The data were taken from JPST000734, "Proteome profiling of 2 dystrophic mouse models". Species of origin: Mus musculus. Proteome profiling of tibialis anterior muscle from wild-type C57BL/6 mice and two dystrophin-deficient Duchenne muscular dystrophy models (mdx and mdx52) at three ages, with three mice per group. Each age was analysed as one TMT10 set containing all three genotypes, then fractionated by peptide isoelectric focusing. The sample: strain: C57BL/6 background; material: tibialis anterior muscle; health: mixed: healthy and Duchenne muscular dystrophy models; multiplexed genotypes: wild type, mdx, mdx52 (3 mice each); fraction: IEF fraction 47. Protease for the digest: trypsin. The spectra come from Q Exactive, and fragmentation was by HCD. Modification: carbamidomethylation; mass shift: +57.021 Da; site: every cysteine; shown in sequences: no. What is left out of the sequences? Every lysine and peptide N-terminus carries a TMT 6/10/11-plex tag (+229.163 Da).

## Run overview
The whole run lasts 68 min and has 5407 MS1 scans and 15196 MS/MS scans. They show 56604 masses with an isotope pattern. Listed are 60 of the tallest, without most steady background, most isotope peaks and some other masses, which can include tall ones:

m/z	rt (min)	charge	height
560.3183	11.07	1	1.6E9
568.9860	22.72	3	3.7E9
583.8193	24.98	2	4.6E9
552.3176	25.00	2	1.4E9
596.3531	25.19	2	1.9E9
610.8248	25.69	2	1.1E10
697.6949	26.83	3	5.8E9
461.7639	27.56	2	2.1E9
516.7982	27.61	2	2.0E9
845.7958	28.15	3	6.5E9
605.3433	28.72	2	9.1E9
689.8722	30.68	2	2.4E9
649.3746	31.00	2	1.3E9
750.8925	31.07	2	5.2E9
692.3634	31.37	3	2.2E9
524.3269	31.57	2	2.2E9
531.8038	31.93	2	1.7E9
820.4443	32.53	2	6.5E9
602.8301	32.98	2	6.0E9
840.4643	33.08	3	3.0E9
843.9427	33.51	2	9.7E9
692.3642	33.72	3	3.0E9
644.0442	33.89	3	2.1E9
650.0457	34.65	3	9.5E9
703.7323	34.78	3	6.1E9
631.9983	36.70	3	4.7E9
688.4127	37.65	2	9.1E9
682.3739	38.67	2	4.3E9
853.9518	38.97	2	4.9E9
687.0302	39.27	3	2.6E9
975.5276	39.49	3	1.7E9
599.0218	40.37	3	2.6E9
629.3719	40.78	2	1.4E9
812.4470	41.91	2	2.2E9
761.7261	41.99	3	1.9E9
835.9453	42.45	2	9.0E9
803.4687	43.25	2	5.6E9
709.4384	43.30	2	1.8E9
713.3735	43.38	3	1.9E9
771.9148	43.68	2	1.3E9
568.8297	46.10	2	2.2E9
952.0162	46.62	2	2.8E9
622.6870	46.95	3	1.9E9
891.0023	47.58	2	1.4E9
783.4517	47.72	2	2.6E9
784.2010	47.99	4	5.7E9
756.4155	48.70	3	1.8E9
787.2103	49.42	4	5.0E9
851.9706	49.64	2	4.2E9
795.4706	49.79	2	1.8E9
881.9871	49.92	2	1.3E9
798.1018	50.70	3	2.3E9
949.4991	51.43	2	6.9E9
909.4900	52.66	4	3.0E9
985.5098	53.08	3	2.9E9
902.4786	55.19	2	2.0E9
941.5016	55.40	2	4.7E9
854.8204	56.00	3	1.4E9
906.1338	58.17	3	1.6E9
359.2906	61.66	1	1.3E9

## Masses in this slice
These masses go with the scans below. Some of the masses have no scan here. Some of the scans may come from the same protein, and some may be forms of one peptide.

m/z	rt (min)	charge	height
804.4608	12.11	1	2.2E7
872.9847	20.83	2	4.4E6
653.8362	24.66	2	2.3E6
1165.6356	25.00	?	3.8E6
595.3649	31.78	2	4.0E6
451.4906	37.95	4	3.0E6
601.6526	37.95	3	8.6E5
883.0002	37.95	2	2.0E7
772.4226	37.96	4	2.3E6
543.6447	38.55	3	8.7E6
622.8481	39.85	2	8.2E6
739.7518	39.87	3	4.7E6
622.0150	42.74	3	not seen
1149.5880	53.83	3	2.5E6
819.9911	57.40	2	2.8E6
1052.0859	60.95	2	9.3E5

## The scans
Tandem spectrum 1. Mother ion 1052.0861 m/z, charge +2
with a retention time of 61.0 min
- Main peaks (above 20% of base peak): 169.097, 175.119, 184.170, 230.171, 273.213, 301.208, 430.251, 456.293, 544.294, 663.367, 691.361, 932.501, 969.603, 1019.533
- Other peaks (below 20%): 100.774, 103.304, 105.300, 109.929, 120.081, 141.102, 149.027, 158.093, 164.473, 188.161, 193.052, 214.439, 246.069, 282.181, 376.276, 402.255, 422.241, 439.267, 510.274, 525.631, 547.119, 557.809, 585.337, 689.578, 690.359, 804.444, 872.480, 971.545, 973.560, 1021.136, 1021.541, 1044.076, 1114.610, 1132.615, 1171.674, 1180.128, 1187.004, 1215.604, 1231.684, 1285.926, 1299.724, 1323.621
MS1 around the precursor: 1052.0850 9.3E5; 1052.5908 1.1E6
What each peak is: y1 +R 175.12; y4 +PAL 456.29; y5 +E 585.34; y8 +STV 872.48; y9 +V 971.55; y11 +SI 1171.67; y12 +Q 1299.72; b1 +A 301.21; b2 +E 430.25; b3 +N 544.29; b4 +F 691.36; b5 +I 804.44; b6 +Q 932.50; b7 +S 1019.53; b8 +I 1132.62; b9 +V 1231.68; y1-NH3 158.09; y4-NH3 439.27; b8-H2O 1114.61; a1 273.21; a2 402.26; a4 663.37; internal PA-CO 141.10; internal PA 169.10; internal PAL 282.18; Imm-F 120.08; whole tag 230.17
Ranking:
* AENFIQSIVSTVEPALR (confident)
From: Phosphoglucomutase-1 (Pgm1, Q9D0F9)

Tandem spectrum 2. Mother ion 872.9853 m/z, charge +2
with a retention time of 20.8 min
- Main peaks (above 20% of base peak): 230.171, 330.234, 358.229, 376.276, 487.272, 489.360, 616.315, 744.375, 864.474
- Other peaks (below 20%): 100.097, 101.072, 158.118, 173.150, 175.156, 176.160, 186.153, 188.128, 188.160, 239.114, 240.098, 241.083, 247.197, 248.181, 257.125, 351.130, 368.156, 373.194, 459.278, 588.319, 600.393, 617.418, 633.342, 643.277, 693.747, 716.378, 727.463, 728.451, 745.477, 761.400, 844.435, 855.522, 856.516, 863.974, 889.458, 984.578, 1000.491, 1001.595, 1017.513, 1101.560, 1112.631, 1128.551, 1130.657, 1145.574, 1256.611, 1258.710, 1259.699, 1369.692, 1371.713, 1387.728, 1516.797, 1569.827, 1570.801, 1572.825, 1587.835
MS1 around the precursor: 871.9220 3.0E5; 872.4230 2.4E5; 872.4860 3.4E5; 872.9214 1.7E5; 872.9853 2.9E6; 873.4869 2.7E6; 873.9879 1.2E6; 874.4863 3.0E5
What each peak is: y1 +K 376.28; y2 +L 489.36; y3 +Q 617.42; y4 +Q 745.48; y6 +QQ 1001.60; y9 +EEQ 1387.73; b1 +Q 358.23; b2 +E 487.27; b3 +E 616.32; b4 +Q 744.38; b6 +QQ 1000.49; b7 +Q 1128.55; b8 +Q 1256.61; b9 +L 1369.69; y3-NH3 600.39; y4-H2O 727.46; y4-NH3 728.45; y5-NH3 856.52; y7-NH3 1112.63; a1 330.23; a2 459.28; a3 588.32; a4 716.38; precursor-H2O²⁺ 863.97; precursor-NH3²⁺ 864.47; internal QQ 257.13; Imm-Q 101.07; whole tag 230.17
Ranking:
* QEEQQQQQLK (confident)
From: Leiomodin-3 (Lmod3, E9QA62)

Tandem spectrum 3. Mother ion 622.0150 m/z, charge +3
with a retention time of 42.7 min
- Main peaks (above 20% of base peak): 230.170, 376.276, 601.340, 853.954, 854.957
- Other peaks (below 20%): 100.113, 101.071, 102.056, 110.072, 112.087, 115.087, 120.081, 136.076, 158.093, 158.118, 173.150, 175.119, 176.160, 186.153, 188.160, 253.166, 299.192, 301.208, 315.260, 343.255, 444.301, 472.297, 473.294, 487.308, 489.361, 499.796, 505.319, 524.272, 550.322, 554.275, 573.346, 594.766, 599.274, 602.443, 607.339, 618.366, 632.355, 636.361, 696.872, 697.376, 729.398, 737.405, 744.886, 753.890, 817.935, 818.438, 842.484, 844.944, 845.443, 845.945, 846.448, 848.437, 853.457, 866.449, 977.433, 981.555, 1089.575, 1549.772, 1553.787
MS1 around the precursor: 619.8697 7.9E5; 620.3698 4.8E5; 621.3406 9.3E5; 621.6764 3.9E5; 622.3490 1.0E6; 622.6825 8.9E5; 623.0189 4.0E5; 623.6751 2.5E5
What each peak is: y1 +K 376.28; y2 +E 505.32; y2²⁺ 253.17; y3 +M 636.36; y4 +T 737.41; y5 +E 866.45; y8²⁺ +QLR 632.36; y9²⁺ +E 696.87; b1 +L 343.26; b2 +E 472.30; b3 +E 601.34; b4 +Q 729.40; b5 +L 842.48; b6²⁺ +R 499.80; b10²⁺ 744.89; y2-H2O 487.31; y5-H2O 848.44; b6-NH3 981.56; a1 315.26; a2 444.30; a3 573.35; Imm-Q 101.07; Imm-E 102.06; Imm-R-NH3 112.09; whole tag 230.17; y9²⁺ isotope 697.38
Ranking:
* LEEQLRETMEK (confident)
From: GrpE protein homolog (Grpel1, Q3UTB8)

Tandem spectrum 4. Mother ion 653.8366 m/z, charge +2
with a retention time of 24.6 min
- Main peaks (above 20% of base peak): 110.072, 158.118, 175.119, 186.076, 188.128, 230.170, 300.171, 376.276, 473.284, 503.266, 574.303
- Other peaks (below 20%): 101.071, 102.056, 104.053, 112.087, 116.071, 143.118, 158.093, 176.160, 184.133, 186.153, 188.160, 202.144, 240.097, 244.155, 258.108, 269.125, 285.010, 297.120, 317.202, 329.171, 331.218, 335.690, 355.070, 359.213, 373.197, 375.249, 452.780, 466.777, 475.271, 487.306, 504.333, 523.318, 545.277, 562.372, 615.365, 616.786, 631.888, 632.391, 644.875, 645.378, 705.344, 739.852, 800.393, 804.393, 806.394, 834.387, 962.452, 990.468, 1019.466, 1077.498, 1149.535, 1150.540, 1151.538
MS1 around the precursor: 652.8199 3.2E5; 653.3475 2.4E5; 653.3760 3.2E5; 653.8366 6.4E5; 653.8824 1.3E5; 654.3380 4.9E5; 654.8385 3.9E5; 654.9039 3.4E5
What each peak is: y1 +R 175.12; y4 +QGL 473.28; y9 990.47; b1 +S 317.20; b3 +GE 503.27; b4 +A 574.30; b5 +M 705.34; b6 +E 834.39; b7 +Q 962.45; b8 +G 1019.47; y1-NH3 158.09; a3 475.27; a6 806.39; internal GEA-H2O 240.10; internal GEA 258.11; Imm-Q 101.07; Imm-E 102.06; Imm-M 104.05; Imm-R-NH3 112.09; whole tag 230.17
Ranking:
* SGEAMEQGLR (confident)
From: Uracil phosphoribosyltransferase homolog (Uprt, B1AVZ0)

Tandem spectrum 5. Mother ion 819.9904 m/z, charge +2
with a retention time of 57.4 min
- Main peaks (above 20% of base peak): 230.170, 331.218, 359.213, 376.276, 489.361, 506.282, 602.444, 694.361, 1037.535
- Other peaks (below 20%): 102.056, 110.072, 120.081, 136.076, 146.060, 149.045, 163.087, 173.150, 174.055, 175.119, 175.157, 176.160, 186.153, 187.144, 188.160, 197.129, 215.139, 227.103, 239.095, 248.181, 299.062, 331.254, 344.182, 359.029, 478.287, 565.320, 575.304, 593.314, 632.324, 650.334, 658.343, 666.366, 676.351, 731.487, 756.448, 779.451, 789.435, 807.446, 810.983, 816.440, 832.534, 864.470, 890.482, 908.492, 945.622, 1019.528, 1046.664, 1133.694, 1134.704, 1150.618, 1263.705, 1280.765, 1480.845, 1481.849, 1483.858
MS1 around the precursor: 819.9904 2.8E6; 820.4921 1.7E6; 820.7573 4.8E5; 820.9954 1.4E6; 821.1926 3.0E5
What each peak is: y1 +K 376.28; y2 +L 489.36; y3 +L 602.44; y4 +E 731.49; y5 +T 832.53; y6 +L 945.62; y7 +T 1046.66; y8 +S 1133.69; y9 +F 1280.77; b1 +E 359.21; b2 +F 506.28; b3 +S 593.31; b4 +T 694.36; b5 +L 807.45; b6 +T 908.49; b7 +E 1037.54; b8 +L 1150.62; b9 +L 1263.71; b3-H2O 575.30; b4-H2O 676.35; b5-H2O 789.44; b6-H2O 890.48; b7-H2O 1019.53; a1 331.22; a2 478.29; a3 565.32; a4 666.37; a5 779.45; precursor-H2O²⁺ 810.98; internal TL-CO 187.14; internal TL-H2O 197.13; internal TL 215.14; internal LTE 344.18; Imm-E 102.06; Imm-F 120.08; whole tag 230.17; y8 isotope 1134.70
Ranking:
* EFSTLTELLK (confident)
From: Zinc finger ZZ-type and EF-hand domain-containing protein 1 (Zzef1, Q5SSH7)

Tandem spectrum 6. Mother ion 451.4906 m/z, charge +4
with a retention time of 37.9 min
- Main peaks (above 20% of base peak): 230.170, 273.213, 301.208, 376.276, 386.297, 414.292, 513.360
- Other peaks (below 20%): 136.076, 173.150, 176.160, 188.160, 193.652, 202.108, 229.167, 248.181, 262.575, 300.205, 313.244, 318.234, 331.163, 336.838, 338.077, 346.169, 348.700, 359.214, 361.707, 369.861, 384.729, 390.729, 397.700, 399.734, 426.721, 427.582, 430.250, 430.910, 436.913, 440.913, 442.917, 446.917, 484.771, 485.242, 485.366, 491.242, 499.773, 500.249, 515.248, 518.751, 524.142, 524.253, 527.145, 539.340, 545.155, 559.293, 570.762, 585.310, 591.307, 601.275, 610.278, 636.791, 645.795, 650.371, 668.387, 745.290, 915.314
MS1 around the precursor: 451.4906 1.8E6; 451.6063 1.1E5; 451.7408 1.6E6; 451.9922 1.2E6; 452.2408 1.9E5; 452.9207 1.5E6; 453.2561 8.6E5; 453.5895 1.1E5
What each peak is: y1 +K 376.28; y2 +Y 539.34; y6²⁺ 524.25; y8²⁺ +GD 610.28; y9²⁺ +A 645.80; b1 +A 301.21; b2 +I 414.29; b3 +V 513.36; y6-H2O²⁺ 515.25; y8-H2O²⁺ 601.28; y9-H2O²⁺ 636.79; a1 273.21; a2 386.30; a3 485.37; Imm-Y 136.08; whole tag 230.17
Ranking:
* AIVAGDQNVEYK plus a calcium ion in place of two protons (+37.947 Da), site not determined (probable)
From: Four and a half LIM domains protein 1 (Fhl1, P97447)

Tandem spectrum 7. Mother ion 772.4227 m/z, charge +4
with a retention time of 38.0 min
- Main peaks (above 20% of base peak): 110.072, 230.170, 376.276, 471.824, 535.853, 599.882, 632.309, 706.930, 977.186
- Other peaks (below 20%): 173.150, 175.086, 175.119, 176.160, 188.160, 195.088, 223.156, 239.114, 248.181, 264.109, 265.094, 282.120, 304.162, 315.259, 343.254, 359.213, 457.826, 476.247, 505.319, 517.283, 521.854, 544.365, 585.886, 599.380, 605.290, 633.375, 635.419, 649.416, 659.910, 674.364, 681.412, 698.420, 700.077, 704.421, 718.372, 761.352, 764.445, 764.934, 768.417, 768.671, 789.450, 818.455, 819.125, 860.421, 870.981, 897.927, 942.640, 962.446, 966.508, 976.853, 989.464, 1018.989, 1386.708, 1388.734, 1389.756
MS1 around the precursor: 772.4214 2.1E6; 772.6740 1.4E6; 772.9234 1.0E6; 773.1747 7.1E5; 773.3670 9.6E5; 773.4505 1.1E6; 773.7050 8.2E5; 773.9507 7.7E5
What each peak is: y1 +K 376.28; y2 +E 505.32; y3 +Q 633.38; y4 +A 704.42; b3 +GTE 517.28; b4 +D 632.31; b5 +E 761.35; b7 +LD 989.46; whole tag 230.17
Ranking:
* GTEDELDKYSEALKDAQEK selected as M+1 (possible)
From: Tropomyosin alpha-1 chain (Tpm1, P58771) (or a close relative), if the peptide is right

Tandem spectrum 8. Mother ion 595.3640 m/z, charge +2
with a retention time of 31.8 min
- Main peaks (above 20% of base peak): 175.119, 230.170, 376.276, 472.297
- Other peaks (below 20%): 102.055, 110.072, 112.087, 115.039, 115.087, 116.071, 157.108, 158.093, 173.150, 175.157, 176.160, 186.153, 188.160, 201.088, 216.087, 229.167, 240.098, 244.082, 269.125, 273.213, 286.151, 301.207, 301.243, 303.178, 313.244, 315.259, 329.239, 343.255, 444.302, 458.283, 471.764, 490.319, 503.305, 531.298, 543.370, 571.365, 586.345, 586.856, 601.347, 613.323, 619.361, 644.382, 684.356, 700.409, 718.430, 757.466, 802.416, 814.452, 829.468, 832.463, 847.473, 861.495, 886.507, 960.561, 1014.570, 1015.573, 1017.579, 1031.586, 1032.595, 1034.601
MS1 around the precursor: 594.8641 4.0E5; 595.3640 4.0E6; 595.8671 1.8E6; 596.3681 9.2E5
What each peak is: y1 +K 376.28; y5 718.43; y6 +E 847.47; b1 +L 343.26; b2 +E 472.30; b4 +GG 586.35; b6 +LD 814.45; y4-NH3 644.38; y6-H2O 829.47; a1 315.26; a2 444.30; precursor-NH3²⁺ 586.86; Imm-E 102.06; whole tag 230.17
Ranking:
* LEGGLDK (probable)
From: Dynein, axonemal, heavy chain 10 (Dnah10, D3YYQ8)
Apparently also in the isolation window: ATELIEQR/2 at m/z 594.84, with y1 175.12; y2 303.18; b3 531.30; b5 757.47; b6 886.51; b7 1014.57

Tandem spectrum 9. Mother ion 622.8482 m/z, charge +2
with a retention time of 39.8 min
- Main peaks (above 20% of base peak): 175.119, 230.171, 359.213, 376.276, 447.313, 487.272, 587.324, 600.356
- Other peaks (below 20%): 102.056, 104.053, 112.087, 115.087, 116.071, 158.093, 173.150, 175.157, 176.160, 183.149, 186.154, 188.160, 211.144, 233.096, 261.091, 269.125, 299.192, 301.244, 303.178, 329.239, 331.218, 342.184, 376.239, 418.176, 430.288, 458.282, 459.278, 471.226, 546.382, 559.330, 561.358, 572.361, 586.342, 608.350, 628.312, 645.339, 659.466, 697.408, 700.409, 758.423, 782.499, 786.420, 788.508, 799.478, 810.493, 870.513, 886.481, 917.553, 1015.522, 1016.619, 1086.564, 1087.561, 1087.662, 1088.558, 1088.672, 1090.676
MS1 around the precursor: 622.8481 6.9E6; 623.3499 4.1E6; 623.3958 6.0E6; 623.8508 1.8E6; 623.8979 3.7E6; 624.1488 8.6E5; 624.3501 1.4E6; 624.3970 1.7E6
What each peak is: y1 +R 175.12; y5 645.34; y6 +I 758.42; y7 +Q 886.48; b1 +E 359.21; b2 +Q 487.27; b3 +I 600.36; b4 +P 697.41; b5 +L 810.49; y1-NH3 158.09; y3-NH3 418.18; y5-NH3 628.31; a1 331.22; a2 459.28; a3 572.36; a5 782.50; internal PLM 342.18; internal PLME 471.23; Imm-E 102.06; Imm-M 104.05; Imm-R-NH3 112.09; whole tag 230.17
Ranking:
* EQIPLMER (confident)
From: Methylmalonic aciduria type A homolog, mitochondrial (Mmaa, Q8C7H1)
Apparently also in the isolation window: VEEIVAK/2 at m/z 623.40, with y1 376.28; y2 447.31; b2 458.28; y3 546.38; b3 587.32; y4 659.47; b4 700.41; y5 788.51; b5 799.48; b6 870.51; y6 917.55

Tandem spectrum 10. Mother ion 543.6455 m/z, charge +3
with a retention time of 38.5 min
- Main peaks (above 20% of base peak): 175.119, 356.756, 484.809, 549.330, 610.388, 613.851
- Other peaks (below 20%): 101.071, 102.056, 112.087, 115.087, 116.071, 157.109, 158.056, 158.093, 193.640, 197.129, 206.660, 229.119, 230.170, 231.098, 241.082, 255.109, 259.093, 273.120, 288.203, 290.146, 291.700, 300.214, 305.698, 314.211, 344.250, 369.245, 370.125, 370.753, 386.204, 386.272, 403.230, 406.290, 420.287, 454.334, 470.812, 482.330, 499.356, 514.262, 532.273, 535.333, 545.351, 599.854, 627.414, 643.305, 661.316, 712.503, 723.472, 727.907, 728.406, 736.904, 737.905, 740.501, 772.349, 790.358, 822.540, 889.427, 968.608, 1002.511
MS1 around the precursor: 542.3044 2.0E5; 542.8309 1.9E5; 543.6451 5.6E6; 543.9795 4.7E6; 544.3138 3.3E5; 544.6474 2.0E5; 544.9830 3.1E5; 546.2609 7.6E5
What each peak is: y1 +R 175.12; y2 +D 290.15; y3 +L 403.23; y4 +E 532.27; y5 +E 661.32; y6 +E 790.36; y7 +V 889.43; y8 +L 1002.51; b1 +R 386.27; b1²⁺ 193.64; b2 +I 499.36; b3 +Q 627.41; b3²⁺ 314.21; b4 +L 740.50; b4²⁺ 370.75; b5²⁺ +V 420.29; b6 +E 968.61; b6²⁺ 484.81; b7²⁺ +E 549.33; b8²⁺ +E 613.85; b10²⁺ +LD 727.91; y1-H2O 157.11; y1-NH3 158.09; y2-NH3 273.12; y3-NH3 386.20; y4-H2O 514.26; y5-H2O 643.31; y6-H2O 772.35; b2-NH3 482.33; b3-NH3 610.39; b3-NH3²⁺ 305.70; b4-NH3 723.47; b5-NH3 822.54; a4 712.50; internal VE 229.12; internal EE-CO 231.10; internal EE-H2O 241.08; internal EE 259.09; Imm-Q 101.07; Imm-E 102.06; Imm-R-NH3 112.09; whole tag 230.17; b10²⁺ isotope 728.41
Ranking:
* RIQLVEEELDR (confident)
From: Tropomyosin alpha-1 chain (Tpm1, P58771) (or a close relative)

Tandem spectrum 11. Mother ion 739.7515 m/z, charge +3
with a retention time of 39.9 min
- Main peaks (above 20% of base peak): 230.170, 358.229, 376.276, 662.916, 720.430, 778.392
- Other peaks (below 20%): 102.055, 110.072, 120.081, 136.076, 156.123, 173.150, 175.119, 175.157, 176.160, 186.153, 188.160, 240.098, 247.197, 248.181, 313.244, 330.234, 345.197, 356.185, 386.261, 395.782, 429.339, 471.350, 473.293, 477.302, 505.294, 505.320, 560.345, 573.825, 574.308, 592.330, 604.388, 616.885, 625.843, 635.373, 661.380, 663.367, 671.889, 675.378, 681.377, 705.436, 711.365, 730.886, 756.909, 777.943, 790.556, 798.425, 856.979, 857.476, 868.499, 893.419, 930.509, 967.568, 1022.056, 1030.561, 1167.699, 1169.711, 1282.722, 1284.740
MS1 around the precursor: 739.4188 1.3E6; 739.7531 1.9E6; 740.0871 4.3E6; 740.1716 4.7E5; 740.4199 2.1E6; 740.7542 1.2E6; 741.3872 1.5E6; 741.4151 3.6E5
What each peak is: y1 +K 376.28; y2 +E 505.32; y3 +V 604.39; y4 +T 705.44; y5 +Y 868.50; y6 +V 967.57; y7²⁺ +K 662.92; y8²⁺ +D 720.43; y9²⁺ +N[Deamidated] 777.94; y12²⁺ +FSA 930.51; b1 +Q 358.23; b2 +F 505.29; b3 +S 592.33; b4 +A 663.37; b5 +N[Deamidated] 778.39; b6 +D 893.42; b7²⁺ +K 625.84; b8²⁺ +V 675.38; b9²⁺ +Y 756.91; b10-H2O²⁺ 798.43; a1 330.23; a2 477.30; a4 635.37; internal DK 473.29; Imm-E 102.06; Imm-F 120.08; Imm-Y 136.08; whole tag 230.17
Ranking:
* QFSAN[Deamidated]DKVYTVEK (confident)
From: Phosphoglucomutase-1 (Pgm1, Q9D0F9)

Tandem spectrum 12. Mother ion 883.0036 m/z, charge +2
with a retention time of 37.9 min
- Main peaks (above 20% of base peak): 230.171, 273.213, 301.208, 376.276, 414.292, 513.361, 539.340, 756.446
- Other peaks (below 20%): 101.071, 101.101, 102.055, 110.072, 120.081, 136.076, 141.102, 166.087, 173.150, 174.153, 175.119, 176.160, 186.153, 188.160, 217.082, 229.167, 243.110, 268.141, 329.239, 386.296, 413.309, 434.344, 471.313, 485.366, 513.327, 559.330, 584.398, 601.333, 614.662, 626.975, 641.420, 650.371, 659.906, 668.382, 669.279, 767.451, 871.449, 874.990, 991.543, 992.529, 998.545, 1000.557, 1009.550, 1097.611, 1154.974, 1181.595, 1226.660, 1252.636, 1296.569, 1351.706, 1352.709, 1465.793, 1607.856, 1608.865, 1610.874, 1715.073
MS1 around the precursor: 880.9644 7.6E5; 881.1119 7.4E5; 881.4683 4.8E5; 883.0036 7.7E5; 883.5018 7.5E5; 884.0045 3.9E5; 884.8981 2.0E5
Against scan 6, this peptide measures about 37.94 Da lighter. Shared peaks include that scan's b1, b2, b3, y1 and y2.
What each peak is: y1 +K 376.28; y2 +Y 539.34; y3 +E 668.38; y4 +V 767.45; y6 +QN 1009.55; y8 +GD 1181.60; y9 +A 1252.64; y10 +V 1351.71; b1 +A 301.21; b2 +I 414.29; b3 +V 513.36; b4 +A 584.40; b5 +G 641.42; b6 +D 756.45; b8 +QN 998.55; b9 +V 1097.61; b10 +E 1226.66; y3-H2O 650.37; y6-H2O 991.54; y6-NH3 992.53; a1 273.21; a2 386.30; a3 485.37; internal QN 243.11; Imm-Q 101.07; Imm-E 102.06; Imm-Y 136.08; whole tag 230.17; y10 isotope 1352.71
Ranking:
* AIVAGDQNVEYK (confident)
From: Four and a half LIM domains protein 1 (Fhl1, P97447)

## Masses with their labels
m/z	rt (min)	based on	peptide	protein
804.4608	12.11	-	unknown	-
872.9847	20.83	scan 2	QEEQQQQQLK	Lmod3
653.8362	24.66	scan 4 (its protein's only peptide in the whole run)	SGEAMEQGLR	Uprt (rests on one peptide)
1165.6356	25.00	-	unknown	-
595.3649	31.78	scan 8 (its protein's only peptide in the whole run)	LEGGLDK	Dnah10 (rests on one peptide)
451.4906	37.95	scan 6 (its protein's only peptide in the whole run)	AIVAGDQNVEYK with a calcium ion in place of two protons (+37.947 Da) (unlocalised)	Fhl1 (rests on one peptide)
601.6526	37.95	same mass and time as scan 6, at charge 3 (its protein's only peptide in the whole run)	AIVAGDQNVEYK plus a calcium ion in place of two protons (+37.947 Da), site not determined	Fhl1 (rests on one peptide)
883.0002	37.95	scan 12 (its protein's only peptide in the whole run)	AIVAGDQNVEYK	Fhl1 (rests on one peptide)
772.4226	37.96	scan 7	GTEDELDKYSEALKDAQEK selected as M+1 (uncertain)	Tpm1 (or a close relative), if the peptide is right
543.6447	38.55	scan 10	RIQLVEEELDR	Tpm1 (or a close relative)
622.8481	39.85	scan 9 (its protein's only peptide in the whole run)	EQIPLMER	Mmaa (rests on one peptide)
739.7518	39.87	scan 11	QFSAN[Deamidated]DKVYTVEK	Pgm1
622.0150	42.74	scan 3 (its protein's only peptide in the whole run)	LEEQLRETMEK	Grpel1 (rests on one peptide)
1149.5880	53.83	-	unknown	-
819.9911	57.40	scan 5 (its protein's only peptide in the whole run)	EFSTLTELLK	Zzef1 (rests on one peptide)
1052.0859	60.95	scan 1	AENFIQSIVSTVEPALR	Pgm1

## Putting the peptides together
- Scans 1 and 11: 2 peptides of Phosphoglucomutase-1 (Pgm1, Q9D0F9). These scans cover residues 36-52 and 458-470 of its 562 residues.